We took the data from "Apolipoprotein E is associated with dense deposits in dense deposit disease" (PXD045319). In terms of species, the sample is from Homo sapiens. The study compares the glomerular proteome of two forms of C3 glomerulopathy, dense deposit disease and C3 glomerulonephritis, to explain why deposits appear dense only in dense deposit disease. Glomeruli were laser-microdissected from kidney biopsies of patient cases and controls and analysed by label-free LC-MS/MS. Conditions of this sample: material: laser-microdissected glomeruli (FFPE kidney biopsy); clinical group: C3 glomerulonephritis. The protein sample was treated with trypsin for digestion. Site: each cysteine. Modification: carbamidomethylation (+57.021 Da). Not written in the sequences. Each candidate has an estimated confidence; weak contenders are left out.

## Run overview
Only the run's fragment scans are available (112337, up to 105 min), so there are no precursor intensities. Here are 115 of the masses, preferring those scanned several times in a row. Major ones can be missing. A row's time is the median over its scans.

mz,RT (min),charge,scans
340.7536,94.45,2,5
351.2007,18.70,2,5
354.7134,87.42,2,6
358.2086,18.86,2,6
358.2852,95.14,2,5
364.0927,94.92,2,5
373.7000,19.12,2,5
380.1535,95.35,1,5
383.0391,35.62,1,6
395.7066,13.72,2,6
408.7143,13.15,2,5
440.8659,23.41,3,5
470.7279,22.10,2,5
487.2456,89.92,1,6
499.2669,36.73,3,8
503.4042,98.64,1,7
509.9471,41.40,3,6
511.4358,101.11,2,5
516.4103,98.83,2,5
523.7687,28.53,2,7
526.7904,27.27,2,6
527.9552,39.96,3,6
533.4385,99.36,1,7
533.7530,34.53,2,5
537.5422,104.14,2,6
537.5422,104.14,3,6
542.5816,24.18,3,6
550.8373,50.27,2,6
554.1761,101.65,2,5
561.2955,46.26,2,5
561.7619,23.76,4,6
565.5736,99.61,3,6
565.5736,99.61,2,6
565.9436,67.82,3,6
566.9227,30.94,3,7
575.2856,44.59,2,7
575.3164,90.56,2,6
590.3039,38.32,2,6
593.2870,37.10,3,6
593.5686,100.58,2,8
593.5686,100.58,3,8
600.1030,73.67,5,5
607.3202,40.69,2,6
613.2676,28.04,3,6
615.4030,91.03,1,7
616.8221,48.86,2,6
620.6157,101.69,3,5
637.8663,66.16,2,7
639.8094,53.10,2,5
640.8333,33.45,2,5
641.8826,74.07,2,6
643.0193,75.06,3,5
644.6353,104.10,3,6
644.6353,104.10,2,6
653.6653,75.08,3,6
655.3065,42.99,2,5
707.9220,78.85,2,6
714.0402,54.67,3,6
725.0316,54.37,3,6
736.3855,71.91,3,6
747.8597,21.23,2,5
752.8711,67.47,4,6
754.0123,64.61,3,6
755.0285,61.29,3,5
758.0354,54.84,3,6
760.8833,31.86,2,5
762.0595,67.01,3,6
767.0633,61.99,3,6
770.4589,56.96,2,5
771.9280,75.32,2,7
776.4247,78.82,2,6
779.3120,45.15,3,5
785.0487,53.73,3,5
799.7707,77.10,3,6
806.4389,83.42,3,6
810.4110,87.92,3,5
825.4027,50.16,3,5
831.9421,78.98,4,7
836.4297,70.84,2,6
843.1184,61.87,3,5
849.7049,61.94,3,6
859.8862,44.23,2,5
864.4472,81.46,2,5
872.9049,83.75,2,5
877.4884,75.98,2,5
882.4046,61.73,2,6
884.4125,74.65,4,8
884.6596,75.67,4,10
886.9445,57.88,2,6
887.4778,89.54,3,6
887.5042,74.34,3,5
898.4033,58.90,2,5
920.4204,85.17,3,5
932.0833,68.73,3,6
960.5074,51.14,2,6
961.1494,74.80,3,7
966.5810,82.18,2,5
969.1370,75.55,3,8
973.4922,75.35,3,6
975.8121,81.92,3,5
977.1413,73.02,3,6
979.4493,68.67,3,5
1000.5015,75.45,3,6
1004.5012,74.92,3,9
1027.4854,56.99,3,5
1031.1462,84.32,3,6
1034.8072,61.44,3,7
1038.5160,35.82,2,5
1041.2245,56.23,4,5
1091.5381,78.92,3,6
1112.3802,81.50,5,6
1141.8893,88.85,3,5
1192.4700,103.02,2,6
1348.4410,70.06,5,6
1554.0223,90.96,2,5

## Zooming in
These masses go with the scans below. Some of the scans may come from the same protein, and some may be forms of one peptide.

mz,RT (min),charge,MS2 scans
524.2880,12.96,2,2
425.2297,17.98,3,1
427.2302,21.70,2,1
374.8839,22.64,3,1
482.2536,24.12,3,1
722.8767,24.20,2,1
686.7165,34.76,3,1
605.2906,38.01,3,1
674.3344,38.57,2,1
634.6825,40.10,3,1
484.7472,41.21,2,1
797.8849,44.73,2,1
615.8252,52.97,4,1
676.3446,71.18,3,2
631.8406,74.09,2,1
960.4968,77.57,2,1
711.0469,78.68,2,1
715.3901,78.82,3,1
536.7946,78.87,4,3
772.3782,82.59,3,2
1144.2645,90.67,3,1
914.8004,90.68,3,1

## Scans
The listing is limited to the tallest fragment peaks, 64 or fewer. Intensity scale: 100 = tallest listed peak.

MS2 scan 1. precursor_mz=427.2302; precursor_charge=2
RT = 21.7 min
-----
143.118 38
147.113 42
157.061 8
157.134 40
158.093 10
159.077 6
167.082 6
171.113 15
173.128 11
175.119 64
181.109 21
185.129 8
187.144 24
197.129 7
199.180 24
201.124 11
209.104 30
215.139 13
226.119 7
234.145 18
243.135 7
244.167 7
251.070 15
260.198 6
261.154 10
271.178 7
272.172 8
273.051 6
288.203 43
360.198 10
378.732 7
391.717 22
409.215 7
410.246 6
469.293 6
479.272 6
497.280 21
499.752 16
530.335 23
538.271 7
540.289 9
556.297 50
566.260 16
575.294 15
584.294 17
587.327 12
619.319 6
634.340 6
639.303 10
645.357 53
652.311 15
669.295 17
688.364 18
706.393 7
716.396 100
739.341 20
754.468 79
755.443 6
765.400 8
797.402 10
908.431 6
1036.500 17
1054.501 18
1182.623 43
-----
Candidate: HADLEIR (99%)
Fragment assignments: 158.09: y1-NH3, 175.12: y1, 181.11: a2, 209.10: b2, 271.18: y2-NH3, 288.20: y2, 530.34: y4, 566.26: b5, 645.36: y5, 716.40: y6

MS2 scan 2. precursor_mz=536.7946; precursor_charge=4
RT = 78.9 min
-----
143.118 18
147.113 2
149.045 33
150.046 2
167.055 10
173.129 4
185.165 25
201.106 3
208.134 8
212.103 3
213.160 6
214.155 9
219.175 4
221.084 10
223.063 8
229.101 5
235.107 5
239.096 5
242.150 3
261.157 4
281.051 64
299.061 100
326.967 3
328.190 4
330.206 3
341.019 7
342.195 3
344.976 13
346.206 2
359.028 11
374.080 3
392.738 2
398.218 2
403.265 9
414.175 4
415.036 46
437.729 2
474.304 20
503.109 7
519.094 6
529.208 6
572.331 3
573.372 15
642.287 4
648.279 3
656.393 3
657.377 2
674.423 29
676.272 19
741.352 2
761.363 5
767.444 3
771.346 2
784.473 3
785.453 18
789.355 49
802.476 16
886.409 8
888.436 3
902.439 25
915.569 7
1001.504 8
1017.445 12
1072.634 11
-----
Candidate: VLDFEHFLPMLQTVAK(+14.02)NK (90%)
Fragment assignments: 147.11: y1, 185.17: a2, 213.16: b2, 261.16: y2, 328.19: b3, 392.74: y7-H2O^2+, 398.22: internal HFL, 403.27: y3, 414.18: internal FEH, 474.30: y4, 529.21: internal DFEH, 572.33: y10^2+, 573.37: y5, 674.42: y6, 741.35: b6, 784.47: y7-H2O, 785.45: y7-NH3, 802.48: y7, 888.44: b7, 915.57: y8, 1001.50: b8

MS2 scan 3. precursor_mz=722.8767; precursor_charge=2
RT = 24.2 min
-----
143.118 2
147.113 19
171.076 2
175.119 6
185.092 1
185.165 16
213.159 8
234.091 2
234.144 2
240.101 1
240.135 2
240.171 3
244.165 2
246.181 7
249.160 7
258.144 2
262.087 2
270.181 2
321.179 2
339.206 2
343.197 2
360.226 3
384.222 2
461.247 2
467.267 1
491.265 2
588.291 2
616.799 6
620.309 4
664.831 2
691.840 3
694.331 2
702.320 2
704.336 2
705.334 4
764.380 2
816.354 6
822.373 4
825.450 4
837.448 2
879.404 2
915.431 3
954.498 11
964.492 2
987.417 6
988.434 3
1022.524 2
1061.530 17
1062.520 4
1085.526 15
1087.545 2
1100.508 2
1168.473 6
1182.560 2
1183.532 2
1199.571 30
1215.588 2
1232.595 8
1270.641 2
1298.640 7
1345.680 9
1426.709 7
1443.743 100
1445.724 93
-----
Candidate: VLGNPK(+14.02)SDEMNVK (90%)
Fragment assignments: 147.11: y1, 185.17: a2, 213.16: b2, 246.18: y2, 270.18: b3, 343.20: y3-NH3, 360.23: y3, 384.22: b4, 491.27: y4, 588.29: y10^2+, 616.80: y11^2+, 620.31: y5, 664.83: y12-NH3^2+, 822.37: y7, 825.45: b8, 954.50: b9, 1061.53: y9, 1085.53: b10, 1199.57: b11, 1232.60: y11, 1270.64: a12, 1298.64: b12, 1345.68: y12

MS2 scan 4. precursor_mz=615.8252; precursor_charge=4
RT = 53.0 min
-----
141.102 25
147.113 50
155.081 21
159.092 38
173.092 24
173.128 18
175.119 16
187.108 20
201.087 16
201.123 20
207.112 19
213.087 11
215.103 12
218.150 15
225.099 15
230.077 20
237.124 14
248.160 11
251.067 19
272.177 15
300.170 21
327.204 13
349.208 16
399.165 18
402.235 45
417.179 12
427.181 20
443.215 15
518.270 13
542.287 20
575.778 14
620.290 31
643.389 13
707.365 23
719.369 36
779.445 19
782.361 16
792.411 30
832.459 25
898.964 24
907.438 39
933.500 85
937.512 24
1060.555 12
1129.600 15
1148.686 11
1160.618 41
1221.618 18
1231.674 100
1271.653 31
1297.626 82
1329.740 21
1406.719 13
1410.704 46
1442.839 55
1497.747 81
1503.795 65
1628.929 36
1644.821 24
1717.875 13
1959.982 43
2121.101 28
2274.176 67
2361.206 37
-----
Candidate: VSHQAGDHWLIRGPLEYVPSAK (99%)
Fragment assignments: 147.11: y1, 159.09: immonium W, 187.11: b2, 201.12: y2-NH3, 218.15: y2, 402.24: y4, 719.37: b19^3+, 898.96: b16^2+, 1329.74: y12, 1442.84: y13, 1628.93: y14, 1959.98: b17, 2274.18: y20, 2361.21: y21
Probably mixed in: EAFSLFDKDGDGTITTK (3+, m/z 615.63): 201.09: b2, 248.16: y2, 349.21: y3, 792.41: y8, 907.44: y9, 1297.63: y12, 1410.70: y13, 1497.75: y14, 1644.82: y15

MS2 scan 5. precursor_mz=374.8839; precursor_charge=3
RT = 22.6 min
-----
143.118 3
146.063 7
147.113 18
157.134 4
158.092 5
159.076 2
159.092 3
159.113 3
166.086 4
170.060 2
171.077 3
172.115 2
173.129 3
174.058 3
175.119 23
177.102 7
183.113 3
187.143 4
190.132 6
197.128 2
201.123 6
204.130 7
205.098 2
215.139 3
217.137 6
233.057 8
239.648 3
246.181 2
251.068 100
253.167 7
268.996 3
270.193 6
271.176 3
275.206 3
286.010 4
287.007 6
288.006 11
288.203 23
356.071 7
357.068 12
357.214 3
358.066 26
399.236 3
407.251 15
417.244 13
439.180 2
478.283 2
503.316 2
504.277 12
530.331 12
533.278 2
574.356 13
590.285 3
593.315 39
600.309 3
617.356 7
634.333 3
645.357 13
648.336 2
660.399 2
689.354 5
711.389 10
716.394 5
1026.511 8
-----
Relative to scan 1, this peptide measures about 269.18 Da heavier. Recurring here: that scan's y1, y2, y4, y5 and y6. Moved by the same mass: that scan's b2 to 478.28 (b4 here).
Candidate: LRHADLEIR (99%)
Fragment assignments: 158.09: y1-NH3, 175.12: y1, 204.13: b3^2+, 239.65: b4^2+, 253.17: b2-NH3, 270.19: b2, 271.18: y2-NH3, 288.20: y2, 399.24: y3-H2O, 407.25: b3, 417.24: y3, 478.28: b4, 530.33: y4, 593.32: b5, 645.36: y5, 716.39: y6

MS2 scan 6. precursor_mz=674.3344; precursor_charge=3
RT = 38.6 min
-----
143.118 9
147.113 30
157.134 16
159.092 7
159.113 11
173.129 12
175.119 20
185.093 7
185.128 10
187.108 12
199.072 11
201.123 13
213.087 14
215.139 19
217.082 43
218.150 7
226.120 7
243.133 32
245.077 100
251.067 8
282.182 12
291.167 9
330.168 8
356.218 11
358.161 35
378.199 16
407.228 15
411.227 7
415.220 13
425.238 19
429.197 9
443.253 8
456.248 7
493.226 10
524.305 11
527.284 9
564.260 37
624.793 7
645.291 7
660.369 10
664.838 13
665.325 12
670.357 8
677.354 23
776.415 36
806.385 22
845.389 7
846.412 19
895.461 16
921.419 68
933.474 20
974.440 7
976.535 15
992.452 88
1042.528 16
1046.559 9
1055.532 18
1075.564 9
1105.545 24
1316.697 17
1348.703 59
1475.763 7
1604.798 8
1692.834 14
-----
Candidate: ETVSEESNVLCLSKSPNK (90%)
Fragment assignments: 147.11: y1, 213.09: b2-H2O, 330.17: b3, 660.37: y6, 846.41: y15^2+, 933.47: y8, 1046.56: y9, 1475.76: y13, 1604.80: y14

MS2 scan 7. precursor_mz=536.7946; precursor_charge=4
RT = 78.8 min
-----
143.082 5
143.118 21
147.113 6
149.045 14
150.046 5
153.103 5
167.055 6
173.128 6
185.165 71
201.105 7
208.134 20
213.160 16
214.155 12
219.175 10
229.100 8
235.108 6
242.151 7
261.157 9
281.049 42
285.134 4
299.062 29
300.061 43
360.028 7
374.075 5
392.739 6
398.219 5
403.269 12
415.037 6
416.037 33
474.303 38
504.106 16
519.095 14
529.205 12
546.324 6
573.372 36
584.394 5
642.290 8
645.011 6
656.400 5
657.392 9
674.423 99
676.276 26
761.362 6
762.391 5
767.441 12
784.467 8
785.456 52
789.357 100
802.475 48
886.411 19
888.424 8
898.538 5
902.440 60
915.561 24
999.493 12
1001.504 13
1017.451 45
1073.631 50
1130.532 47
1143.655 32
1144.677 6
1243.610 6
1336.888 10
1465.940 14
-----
The same precursor as scan 2 and at about the same time. The peaks in common include scan 2's y1, y2, y3, y4, y5, y6, y7 and y8.
Candidate: VLDFEHFLPMLQTVAK(+14.02)NK (85%)
Fragment assignments: 147.11: y1, 185.17: a2, 213.16: b2, 261.16: y2, 392.74: y7-H2O^2+, 398.22: internal HFL, 403.27: y3, 474.30: y4, 529.21: internal DFEH, 573.37: y5, 657.39: y6-NH3, 674.42: y6, 784.47: y7-H2O, 785.46: y7-NH3, 802.48: y7, 888.42: b7, 898.54: y8-NH3, 915.56: y8, 1001.50: b8, 1143.66: y10

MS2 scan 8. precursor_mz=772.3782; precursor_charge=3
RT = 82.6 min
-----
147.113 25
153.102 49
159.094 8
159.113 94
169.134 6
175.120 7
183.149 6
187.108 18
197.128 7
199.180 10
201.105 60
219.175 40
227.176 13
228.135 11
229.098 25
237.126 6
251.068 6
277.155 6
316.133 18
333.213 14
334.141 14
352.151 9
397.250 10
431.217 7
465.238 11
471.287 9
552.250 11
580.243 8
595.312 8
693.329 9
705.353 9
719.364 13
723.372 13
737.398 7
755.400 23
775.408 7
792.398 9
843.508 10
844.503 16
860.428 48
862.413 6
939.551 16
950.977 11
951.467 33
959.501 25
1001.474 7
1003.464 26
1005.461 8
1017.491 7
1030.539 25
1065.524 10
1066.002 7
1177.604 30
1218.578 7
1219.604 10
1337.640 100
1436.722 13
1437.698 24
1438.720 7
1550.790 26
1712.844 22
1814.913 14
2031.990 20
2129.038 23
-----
Candidate: SVPMSTYLVCFAVHQFDSVK (99%)
Fragment assignments: 147.11: y1, 159.11: a2, 169.13: internal VP-CO, 187.11: b2, 197.13: internal VP, 277.16: internal YL, 316.13: internal PMS, 333.21: y3, 334.14: internal STY-H2O, 352.15: internal STY, 431.22: y4-NH3, 465.24: internal STYL, 580.24: internal PMSTY, 595.31: y5, 693.33: internal PMSTYL, 705.35: y6-H2O, 723.37: y6, 775.41: y13^2+, 860.43: y7, 950.98: y16^2+, 959.50: y8, 1030.54: y9, 1177.60: y10, 1337.64: y11, 1436.72: y12, 1437.70: b13-H2O, 1712.84: y14, 2031.99: y17, 2129.04: y18

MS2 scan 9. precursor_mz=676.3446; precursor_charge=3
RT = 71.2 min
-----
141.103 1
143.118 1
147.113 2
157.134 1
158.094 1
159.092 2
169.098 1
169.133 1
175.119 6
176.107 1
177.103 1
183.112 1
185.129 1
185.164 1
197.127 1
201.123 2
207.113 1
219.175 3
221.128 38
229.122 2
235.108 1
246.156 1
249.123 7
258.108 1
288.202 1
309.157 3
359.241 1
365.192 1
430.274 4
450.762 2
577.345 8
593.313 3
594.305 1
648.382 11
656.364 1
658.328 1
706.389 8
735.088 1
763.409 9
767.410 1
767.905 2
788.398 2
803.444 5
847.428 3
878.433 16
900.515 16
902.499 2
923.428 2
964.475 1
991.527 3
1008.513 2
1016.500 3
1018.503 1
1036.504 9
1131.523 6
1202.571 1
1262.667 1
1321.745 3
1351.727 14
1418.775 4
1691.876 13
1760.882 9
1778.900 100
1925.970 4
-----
Candidate: TFSSADRASLIDDAFALAR (99%)
Fragment assignments: 157.13: internal AL-CO, 158.09: y1-NH3, 175.12: y1, 183.11: internal SL-H2O, 185.13: internal AL, 201.12: internal SL, 207.11: internal FS-CO, 221.13: a2, 235.11: internal FS, 246.16: y2, 249.12: b2, 359.24: y3, 430.27: y4, 577.35: y5, 648.38: y6, 763.41: y7, 767.41: y14^2+, 767.91: y14^2+ iso1, 878.43: y8, 923.43: b9, 991.53: y9, 1008.51: a10, 1018.50: b10-H2O, 1036.50: b10, 1262.67: y12, 1418.78: y13, 1691.88: y16, 1760.88: y17-H2O, 1778.90: y17, 1925.97: y18

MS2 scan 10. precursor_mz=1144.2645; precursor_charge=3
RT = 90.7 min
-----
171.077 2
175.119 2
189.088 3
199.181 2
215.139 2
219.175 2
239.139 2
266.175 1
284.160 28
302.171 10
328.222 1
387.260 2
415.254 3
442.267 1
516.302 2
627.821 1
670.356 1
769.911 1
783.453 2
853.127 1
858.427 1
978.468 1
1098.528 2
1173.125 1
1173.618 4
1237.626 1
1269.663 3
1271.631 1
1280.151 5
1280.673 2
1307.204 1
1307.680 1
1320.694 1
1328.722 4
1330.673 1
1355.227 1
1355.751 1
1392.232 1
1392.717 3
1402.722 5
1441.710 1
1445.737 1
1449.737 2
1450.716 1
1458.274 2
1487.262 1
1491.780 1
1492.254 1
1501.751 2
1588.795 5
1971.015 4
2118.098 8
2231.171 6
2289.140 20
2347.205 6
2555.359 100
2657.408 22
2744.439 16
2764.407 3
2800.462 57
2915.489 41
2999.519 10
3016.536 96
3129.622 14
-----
Candidate: STLITDGSTPINLFNTAFGLLGMGPEGQPLGRR (90%)
Fragment assignments: 171.08: b2-H2O, 175.12: y1, 189.09: b2, 215.14: internal TL, 284.16: b3-H2O, 302.17: b3, 328.22: internal TLI, 387.26: a4, 415.25: b4, 516.30: b5, 627.82: y12^2+, 783.45: y7, 858.43: b9-H2O, 1173.13: y22^2+, 1237.63: y12-NH3, 1269.66: y24-NH3^2+, 1328.72: y25^2+, 1392.23: y27-NH3^2+, 1449.74: y28-NH3^2+, 1458.27: y28^2+, 1971.02: y19, 2118.10: y20, 2231.17: y21, 2347.21: b23-H2O, 2555.36: y24, 2800.46: y27, 2915.49: y28, 2999.52: y29-NH3, 3016.54: y29, 3129.62: y30

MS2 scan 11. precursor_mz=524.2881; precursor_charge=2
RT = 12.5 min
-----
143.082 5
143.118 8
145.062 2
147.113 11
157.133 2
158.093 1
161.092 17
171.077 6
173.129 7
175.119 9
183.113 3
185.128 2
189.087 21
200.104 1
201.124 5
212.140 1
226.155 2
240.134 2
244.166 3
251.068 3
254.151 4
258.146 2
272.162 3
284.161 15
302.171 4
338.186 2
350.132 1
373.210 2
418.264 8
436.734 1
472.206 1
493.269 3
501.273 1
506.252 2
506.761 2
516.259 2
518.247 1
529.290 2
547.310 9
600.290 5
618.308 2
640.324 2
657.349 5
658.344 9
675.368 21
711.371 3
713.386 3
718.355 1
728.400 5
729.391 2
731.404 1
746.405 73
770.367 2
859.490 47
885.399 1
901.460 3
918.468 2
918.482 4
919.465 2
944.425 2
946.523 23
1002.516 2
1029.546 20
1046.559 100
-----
Candidate: TSLAQEK(+14.02)EK (80%) / TSLAQEKE(+14.02)K (10%)
Fragment assignments for the leading candidate: 147.11: y1, 157.13: internal LA-CO, 161.09: a2, 171.08: b2-H2O, 173.13: internal SL-CO, 183.11: internal SL-H2O, 185.13: internal LA, 189.09: b2, 200.10: internal AQ, 201.12: internal SL, 244.17: internal EK(+14.02)-CO, 254.15: internal EK(+14.02)-H2O, 258.15: y2-H2O, 272.16: internal EK(+14.02), 284.16: b3-H2O, 302.17: b3, 338.19: y5^2+, 373.21: b4, 418.26: y3, 501.27: b5, 547.31: y4, 657.35: y5-H2O, 658.34: y5-NH3, 675.37: y5, 728.40: y6-H2O, 746.41: y6, 859.49: y7, 901.46: b8, 946.52: y8

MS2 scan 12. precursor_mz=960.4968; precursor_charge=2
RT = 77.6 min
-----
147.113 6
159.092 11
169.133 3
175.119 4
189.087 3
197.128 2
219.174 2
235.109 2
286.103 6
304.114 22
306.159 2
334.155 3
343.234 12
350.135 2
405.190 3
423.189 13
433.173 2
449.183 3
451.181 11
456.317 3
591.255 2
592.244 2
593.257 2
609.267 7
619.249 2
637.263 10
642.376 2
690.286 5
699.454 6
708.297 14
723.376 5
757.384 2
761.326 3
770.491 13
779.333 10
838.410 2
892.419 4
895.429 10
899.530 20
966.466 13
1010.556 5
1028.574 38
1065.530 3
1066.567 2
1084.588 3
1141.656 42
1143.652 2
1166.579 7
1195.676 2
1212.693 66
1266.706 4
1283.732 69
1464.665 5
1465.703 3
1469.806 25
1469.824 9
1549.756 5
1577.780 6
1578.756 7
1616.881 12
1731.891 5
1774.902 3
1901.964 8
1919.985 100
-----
Candidate: TSDFWAALEEASRLPVK (99%)
Fragment assignments: 147.11: y1, 159.09: immonium W, 169.13: internal PV-CO, 189.09: b2, 197.13: internal PV, 286.10: b3-H2O, 304.11: b3, 306.16: internal FW-CO, 334.16: internal FW, 343.23: y3, 350.14: internal SDF, 405.19: internal FWA, 423.19: a4, 433.17: b4-H2O, 449.18: internal DFW, 451.18: b4, 456.32: y4, 609.27: a5, 619.25: b5-H2O, 637.26: b5, 642.38: y12^2+, 690.29: b6-H2O, 699.45: y6, 708.30: b6, 761.33: b7-H2O, 770.49: y7, 779.33: b7, 892.42: b8, 899.53: y8, 1010.56: y9-H2O, 1028.57: y9, 1141.66: y10, 1195.68: y11-NH3, 1212.69: y11, 1266.71: y12-NH3, 1283.73: y12, 1464.67: b13, 1469.81: y13, 1616.88: y14, 1731.89: y15, 1919.99: prec

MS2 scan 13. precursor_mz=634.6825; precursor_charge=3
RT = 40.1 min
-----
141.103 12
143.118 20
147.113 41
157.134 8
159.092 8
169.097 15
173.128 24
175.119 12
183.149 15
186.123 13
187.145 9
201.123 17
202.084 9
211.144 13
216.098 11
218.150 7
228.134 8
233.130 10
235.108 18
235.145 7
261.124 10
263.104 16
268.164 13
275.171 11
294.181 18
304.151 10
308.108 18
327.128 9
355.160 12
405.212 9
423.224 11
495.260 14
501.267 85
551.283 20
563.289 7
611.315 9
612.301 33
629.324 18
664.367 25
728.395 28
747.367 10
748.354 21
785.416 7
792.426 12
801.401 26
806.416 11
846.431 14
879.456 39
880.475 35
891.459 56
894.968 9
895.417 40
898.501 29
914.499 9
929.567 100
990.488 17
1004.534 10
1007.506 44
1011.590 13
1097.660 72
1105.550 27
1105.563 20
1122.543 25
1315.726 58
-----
Candidate: ISNSGKPLTIYVQPEQK (99%)
Fragment assignments: 147.11: y1, 173.13: a2, 201.12: b2, 275.17: y2, 355.16: internal QPE, 501.27: y4, 611.32: y5-H2O, 612.30: y5-NH3, 629.32: y5, 728.40: y6, 891.46: y7, 894.97: y16^2+, 898.50: b9, 1004.53: y8, 1011.59: b10, 1315.73: y11

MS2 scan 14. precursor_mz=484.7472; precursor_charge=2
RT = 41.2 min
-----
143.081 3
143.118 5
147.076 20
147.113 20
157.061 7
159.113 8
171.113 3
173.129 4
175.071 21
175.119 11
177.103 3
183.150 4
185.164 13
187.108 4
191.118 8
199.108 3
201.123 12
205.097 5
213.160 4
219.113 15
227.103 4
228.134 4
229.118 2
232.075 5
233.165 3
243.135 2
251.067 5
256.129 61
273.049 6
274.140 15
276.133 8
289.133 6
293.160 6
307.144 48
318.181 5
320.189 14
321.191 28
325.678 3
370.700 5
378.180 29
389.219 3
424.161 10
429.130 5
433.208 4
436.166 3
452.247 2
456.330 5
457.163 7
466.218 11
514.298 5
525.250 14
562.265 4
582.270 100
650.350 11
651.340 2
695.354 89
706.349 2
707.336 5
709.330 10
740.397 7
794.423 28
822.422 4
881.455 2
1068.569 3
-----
Candidate: SSVLGFACK (99%)
Fragment assignments: 143.12: internal LG-CO, 147.08: a2, 147.11: y1, 157.06: b2-H2O, 159.11: internal SV-CO, 171.11: internal LG, 175.07: b2, 177.10: internal GF-CO, 185.16: internal VL-CO, 187.11: internal SV, 191.12: internal FA-CO, 205.10: internal GF, 213.16: internal VL, 219.11: internal FA, 232.08: internal AC, 256.13: b3-H2O, 274.14: b3, 276.13: internal GFA, 289.13: y2-H2O, 307.14: y2, 318.18: internal LGF, 378.18: y3, 389.22: internal LGFA, 436.17: internal GFAC, 525.25: y4, 582.27: y5, 695.35: y6, 794.42: y7, 881.46: y8

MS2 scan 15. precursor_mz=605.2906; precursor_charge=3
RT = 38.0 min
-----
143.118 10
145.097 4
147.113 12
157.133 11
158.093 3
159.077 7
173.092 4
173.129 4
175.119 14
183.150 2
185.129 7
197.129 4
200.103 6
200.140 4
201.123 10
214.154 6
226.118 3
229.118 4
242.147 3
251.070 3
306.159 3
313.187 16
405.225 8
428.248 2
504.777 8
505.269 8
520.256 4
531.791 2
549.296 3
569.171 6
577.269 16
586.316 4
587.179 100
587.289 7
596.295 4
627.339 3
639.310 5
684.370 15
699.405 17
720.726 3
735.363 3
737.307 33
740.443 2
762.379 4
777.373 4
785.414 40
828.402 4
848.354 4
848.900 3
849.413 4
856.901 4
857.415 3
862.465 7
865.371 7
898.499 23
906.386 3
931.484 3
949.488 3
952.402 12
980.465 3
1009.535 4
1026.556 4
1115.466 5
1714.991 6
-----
Candidate: no confident match

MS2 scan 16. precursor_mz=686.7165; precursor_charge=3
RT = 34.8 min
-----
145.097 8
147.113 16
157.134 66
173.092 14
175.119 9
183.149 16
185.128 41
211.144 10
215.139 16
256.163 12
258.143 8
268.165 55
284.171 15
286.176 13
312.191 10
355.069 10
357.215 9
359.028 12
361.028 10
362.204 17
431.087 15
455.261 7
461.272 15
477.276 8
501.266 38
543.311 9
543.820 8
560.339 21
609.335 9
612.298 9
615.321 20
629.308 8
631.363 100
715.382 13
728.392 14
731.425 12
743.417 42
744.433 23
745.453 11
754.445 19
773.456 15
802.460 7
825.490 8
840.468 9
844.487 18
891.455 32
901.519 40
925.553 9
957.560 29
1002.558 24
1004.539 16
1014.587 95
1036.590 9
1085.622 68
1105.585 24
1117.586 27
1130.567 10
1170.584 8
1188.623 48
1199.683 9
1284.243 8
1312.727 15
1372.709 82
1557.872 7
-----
Compared with scan 13, this peptide measures about 156.10 Da heavier. Shared peaks include that scan's y1, y4, y6, y7 and y8.
Candidate: RISNSGKPLTIYVQPEQK (99%)
Fragment assignments: 147.11: y1, 258.14: y2-NH3, 477.28: b9^2+, 501.27: y4, 612.30: y5-NH3, 615.32: b6, 728.39: y6, 743.42: b7, 840.47: b8, 891.46: y7, 1004.54: y8, 1036.59: b10-H2O, 1105.59: y9, 1312.73: b12-H2O, 1557.87: b14
Probably mixed in: AIADTGANVVVTGGK (2+, m/z 686.88): 185.13: b2, 256.16: b3, 362.20: y4, 461.27: y5, 560.34: y6, 773.46: y8, 844.49: y9, 1002.56: y11, 1117.59: y12, 1188.62: y13

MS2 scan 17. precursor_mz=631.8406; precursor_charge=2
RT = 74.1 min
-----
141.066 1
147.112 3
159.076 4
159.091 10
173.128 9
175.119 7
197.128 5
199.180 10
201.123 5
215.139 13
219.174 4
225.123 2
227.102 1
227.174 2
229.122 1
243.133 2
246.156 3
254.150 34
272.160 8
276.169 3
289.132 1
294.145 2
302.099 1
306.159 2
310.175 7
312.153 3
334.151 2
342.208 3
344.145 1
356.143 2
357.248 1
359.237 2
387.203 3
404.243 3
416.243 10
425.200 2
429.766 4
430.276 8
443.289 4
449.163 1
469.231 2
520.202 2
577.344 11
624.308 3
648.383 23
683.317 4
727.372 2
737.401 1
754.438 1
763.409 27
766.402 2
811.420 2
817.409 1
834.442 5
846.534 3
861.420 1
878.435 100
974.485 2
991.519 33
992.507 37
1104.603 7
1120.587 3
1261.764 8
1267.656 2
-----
Compared with scan 9, this peptide measures about 764.35 Da lighter. The peaks in common include scan 9's y2, y3, y4, y5, y6, y7, y8 and y9. Shifted by that mass: scan 9's b10 to 272.16 (b3 here).
Candidate: ASLIDDAFALAR (99%)
Fragment assignments: 141.07: b2-H2O, 159.08: b2, 173.13: internal SL-CO, 175.12: y1, 199.18: internal LI-CO, 201.12: internal SL, 227.17: internal LI, 246.16: y2, 254.15: b3-H2O, 272.16: b3, 302.10: internal DDA, 344.15: internal IDD, 359.24: y3, 430.28: y4, 449.16: internal DDAF, 577.34: y5, 648.38: y6, 763.41: y7, 878.44: y8, 974.49: y9-NH3, 991.52: y9, 1104.60: y10

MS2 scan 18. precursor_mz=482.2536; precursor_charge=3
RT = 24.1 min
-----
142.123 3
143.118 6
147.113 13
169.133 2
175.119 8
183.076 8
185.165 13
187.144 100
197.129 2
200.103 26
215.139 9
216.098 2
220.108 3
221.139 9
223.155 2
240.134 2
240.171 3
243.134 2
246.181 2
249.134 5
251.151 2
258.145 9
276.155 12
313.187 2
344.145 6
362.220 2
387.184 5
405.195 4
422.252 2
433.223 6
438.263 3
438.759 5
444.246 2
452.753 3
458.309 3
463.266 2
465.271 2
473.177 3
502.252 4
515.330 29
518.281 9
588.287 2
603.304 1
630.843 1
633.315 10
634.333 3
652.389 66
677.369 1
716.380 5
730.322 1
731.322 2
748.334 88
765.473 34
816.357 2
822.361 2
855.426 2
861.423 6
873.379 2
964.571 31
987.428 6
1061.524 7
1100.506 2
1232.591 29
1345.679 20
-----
Candidate: VLGNPK(+14.02)SDEMNVK (35%)
Fragment assignments: 147.11: y1, 185.17: a2, 246.18: y2, 463.27: b5-H2O, 588.29: y10^2+, 822.36: y7, 1061.52: y9, 1232.59: y11, 1345.68: y12

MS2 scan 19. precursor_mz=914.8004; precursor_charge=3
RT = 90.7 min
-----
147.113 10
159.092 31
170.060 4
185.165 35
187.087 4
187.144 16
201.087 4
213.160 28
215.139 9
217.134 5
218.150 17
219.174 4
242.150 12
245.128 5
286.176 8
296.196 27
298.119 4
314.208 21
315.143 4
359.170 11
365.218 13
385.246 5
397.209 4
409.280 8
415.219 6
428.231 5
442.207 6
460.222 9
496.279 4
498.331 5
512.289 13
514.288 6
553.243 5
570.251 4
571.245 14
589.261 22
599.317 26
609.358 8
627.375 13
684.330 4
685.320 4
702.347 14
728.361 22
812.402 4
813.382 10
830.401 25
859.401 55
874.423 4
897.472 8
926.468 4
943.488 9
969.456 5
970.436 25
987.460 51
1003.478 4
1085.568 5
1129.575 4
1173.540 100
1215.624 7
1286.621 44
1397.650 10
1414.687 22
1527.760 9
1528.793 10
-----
Candidate: IVTIAEPFNTELQLWQMESFFAK (99%)
Fragment assignments: 147.11: y1, 159.09: immonium W, 185.17: a2, 187.14: internal TI-CO, 201.09: internal AE, 213.16: b2, 215.14: internal TI, 217.13: internal PF-CO, 218.15: y2, 242.15: internal LQ, 245.13: internal PF, 286.18: internal TIA, 296.20: b3-H2O, 314.21: b3, 315.14: internal WQ, 359.17: internal PFN, 365.22: y3, 385.25: internal VTIA, 409.28: b4-H2O, 415.22: internal TIAE, 428.23: internal QLW, 460.22: internal PFNT, 498.33: b5, 512.29: y4, 589.26: internal PFNTE, 599.32: y5, 609.36: b6-H2O, 627.38: b6, 702.35: internal PFNTEL, 728.36: y6, 859.40: y7, 969.46: y8-H2O, 970.44: y8-NH3, 987.46: y8, 1173.54: y9, 1215.62: b11, 1286.62: y10, 1397.65: y11-NH3, 1414.69: y11, 1527.76: y12

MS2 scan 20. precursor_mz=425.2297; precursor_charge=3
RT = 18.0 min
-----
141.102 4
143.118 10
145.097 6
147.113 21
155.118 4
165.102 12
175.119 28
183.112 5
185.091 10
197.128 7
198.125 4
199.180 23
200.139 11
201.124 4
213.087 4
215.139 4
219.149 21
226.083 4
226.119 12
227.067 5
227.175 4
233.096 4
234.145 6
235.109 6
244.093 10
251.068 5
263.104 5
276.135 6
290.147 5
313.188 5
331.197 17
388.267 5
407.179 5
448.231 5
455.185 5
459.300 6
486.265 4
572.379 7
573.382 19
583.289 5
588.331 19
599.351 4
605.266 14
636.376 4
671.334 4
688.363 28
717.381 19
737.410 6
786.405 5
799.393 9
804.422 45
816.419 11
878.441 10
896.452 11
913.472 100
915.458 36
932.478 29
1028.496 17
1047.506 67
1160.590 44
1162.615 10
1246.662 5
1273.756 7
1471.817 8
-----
Candidate: ILDQSEAEK(+14.02)AR (85%)
Fragment assignments: 175.12: y1, 199.18: a2, 227.18: b2, 388.27: y3, 786.41: y7-H2O, 804.42: y7, 915.46: y8-NH3, 932.48: y8, 1047.51: y9, 1160.59: y10

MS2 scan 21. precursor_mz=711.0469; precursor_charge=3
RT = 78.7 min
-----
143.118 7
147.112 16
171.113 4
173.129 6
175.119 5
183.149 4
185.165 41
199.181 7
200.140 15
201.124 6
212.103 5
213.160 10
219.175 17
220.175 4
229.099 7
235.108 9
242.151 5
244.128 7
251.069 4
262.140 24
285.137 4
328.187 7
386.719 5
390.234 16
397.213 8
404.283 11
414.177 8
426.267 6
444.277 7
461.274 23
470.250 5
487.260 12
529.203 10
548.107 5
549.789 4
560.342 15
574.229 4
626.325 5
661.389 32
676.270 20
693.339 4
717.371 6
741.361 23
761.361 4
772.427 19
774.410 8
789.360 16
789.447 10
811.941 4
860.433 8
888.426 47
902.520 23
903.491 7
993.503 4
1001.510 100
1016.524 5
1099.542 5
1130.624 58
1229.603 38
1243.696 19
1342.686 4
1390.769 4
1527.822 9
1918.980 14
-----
Relative to scan 2, the neutral mass is about 13.03 Da lighter. The peaks in common include scan 2's b2, b3, b6, b7, b8 and y1. Shifted by that mass: that scan's y3 to 390.23, y4 to 461.27, y5 to 560.34, y6 to 661.39, y7 to 789.45.
Candidate: VLDFEHFLPMLQTVAKN(+0.98)K (95%)
Fragment assignments: 143.12: internal VA-CO, 147.11: y1, 171.11: internal VA, 173.13: internal TV-CO, 185.17: a2, 200.14: internal AK, 201.12: internal TV, 213.16: b2, 229.10: internal PM, 242.15: internal LQ, 244.13: y2-H2O, 262.14: y2, 285.14: internal HF, 328.19: b3, 386.72: y7-NH3^2+, 390.23: y3, 414.18: internal FEH, 461.27: y4, 529.20: internal DFEH, 549.79: b9^2+, 560.34: y5, 661.39: y6, 741.36: b6, 772.43: y7-NH3, 789.45: y7, 860.43: a7, 888.43: b7, 902.52: y8, 1001.51: b8, 1016.52: y17^2+, 1130.62: y10, 1229.60: b10, 1243.70: y11, 1342.69: b11, 1390.77: y12, 1527.82: y13, 1918.98: y16

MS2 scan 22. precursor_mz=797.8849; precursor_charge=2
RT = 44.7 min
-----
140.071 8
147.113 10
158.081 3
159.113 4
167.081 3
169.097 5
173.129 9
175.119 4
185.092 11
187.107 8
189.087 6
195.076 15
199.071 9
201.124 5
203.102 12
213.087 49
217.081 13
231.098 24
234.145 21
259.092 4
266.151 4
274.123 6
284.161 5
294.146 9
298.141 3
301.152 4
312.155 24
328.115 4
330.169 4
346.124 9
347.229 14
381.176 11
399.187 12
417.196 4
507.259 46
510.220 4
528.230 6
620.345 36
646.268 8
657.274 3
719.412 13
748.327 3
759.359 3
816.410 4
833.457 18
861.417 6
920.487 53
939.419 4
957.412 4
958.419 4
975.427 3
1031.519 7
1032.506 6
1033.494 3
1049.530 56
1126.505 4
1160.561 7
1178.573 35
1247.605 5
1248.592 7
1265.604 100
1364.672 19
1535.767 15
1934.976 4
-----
Relative to scan 6, this peptide measures about 426.23 Da lighter. Recurring here: scan 6's b3 and y1. Moved by the same mass: that scan's y6 to 234.15 (y2 here), y8 to 507.26 (y4 here), y9 to 620.35 (y5 here), y13 to 1049.53 (y9 here), y14 to 1178.57 (y10 here).
Candidate: ETVSEESNVLCLSK (99%)
Fragment assignments: 147.11: y1, 159.11: internal VS-CO, 169.10: internal VS-H2O, 173.13: internal TV-CO, 187.11: internal VS, 189.09: internal SE-CO, 199.07: internal SE-H2O, 201.12: internal TV, 203.10: a2, 213.09: b2-H2O, 217.08: internal SE, 231.10: b2, 234.15: y2, 259.09: internal EE, 274.12: internal LC, 301.15: internal SNV, 312.16: b3-H2O, 328.12: internal SEE-H2O, 330.17: b3, 346.12: internal SEE, 347.23: y3, 399.19: b4-H2O, 417.20: b4, 507.26: y4, 528.23: b5-H2O, 620.35: y5, 657.27: b6-H2O, 719.41: y6, 833.46: y7, 920.49: y8, 957.41: b9-H2O, 958.42: b9-H2O iso1, 975.43: b9, 1031.52: y9-H2O, 1032.51: y9-NH3, 1049.53: y9, 1160.56: y10-H2O, 1178.57: y10, 1265.60: y11, 1364.67: y12

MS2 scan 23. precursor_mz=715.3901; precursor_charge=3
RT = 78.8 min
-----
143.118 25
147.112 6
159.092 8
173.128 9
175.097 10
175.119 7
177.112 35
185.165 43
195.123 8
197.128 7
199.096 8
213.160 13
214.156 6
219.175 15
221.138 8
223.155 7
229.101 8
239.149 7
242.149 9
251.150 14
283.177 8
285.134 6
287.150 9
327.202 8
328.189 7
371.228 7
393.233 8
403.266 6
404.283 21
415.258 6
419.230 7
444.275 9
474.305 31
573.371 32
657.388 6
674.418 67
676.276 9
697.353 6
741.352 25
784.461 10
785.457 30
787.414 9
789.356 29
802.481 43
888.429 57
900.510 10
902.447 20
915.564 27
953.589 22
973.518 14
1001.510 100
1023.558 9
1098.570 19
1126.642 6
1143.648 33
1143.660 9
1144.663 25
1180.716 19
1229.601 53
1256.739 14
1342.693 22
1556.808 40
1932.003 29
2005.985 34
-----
Same neutral mass as scan 2, at another charge and at about the same time. The peaks in common include scan 2's b8, y1, y3, y4, y5, y6, y7 and y8.
Candidate: VLDFEHFLPMLQTVAK(+14.02)NK (75%) / VLDFEHFLPMLQTVAKNK(+14.02) (15%)
Fragment assignments for the leading candidate: 147.11: y1, 185.17: a2, 213.16: b2, 214.16: internal AK(+14.02), 229.10: internal PM, 242.15: internal LQ, 285.13: internal HF, 328.19: b3, 393.23: y7-NH3^2+, 403.27: y3, 474.31: y4, 573.37: y5, 657.39: y6-NH3, 674.42: y6, 741.35: b6, 784.46: y7-H2O, 785.46: y7-NH3, 802.48: y7, 888.43: b7, 915.56: y8, 973.52: a8, 1001.51: b8, 1098.57: b9, 1126.64: y10-NH3, 1143.66: y10, 1229.60: b10, 1256.74: y11, 1342.69: b11, 1932.00: y16

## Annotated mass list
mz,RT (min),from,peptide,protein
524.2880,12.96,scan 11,TSLAQEK(+14.02)EK (site uncertain),ENPEP
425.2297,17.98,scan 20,ILDQSEAEK(+14.02)AR,MVP
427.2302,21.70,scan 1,HADLEIR,MVP
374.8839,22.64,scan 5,LRHADLEIR,MVP
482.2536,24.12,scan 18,VLGNPK(+14.02)SDEMNVK (only a guess),"MYL6, if the peptide is right"
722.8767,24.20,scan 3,VLGNPK(+14.02)SDEMNVK,MYL6
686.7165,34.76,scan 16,RISNSGKPLTIYVQPEQK,ENPEP
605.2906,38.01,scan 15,unknown,-
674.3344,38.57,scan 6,ETVSEESNVLCLSKSPNK,EEF2
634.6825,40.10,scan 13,ISNSGKPLTIYVQPEQK,ENPEP
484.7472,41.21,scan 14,SSVLGFACK,ENPEP
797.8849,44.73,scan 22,ETVSEESNVLCLSK,EEF2
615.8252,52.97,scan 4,VSHQAGDHWLIRGPLEYVPSAK,MVP
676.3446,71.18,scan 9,TFSSADRASLIDDAFALAR,ENPEP
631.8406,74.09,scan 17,ASLIDDAFALAR,ENPEP
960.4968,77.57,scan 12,TSDFWAALEEASRLPVK,ENPEP
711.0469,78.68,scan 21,VLDFEHFLPMLQTVAKN(+0.98)K,MYL6
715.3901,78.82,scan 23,VLDFEHFLPMLQTVAK(+14.02)NK (site uncertain),MYL6
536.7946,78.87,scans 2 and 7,VLDFEHFLPMLQTVAK(+14.02)NK,MYL6
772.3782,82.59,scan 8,SVPMSTYLVCFAVHQFDSVK,ENPEP
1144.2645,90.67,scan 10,STLITDGSTPINLFNTAFGLLGMGPEGQPLGRR,MVP
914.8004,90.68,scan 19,IVTIAEPFNTELQLWQMESFFAK,ENPEP

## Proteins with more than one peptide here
- Scans 1, 4, 5, 10 and 20: 5 peptides of Major vault protein (MVP, Q14764). These scans cover residues 83-91, 349-370, 693-703 and 829-861 of its 893 residues.
- Scans 2, 3, 7, 21 and 23: 2 peptides of Myosin light polypeptide 6 (MYL6, P60660). These scans cover residues 51-81 of its 151 residues. Scan 18 may belong here too.
- Scans 6 and 22: 2 peptides of Elongation factor 2 (EEF2, P13639). These scans cover residues 581-598 of its 858 residues.
- Scans 8, 9, 11, 12, 13, 14, 16, 17 and 19: 9 peptides of Glutamyl aminopeptidase (ENPEP, Q07075). These scans cover residues 279-316, 516-532, 649-667, 746-754, 810-818 and 892-914 of its 957 residues.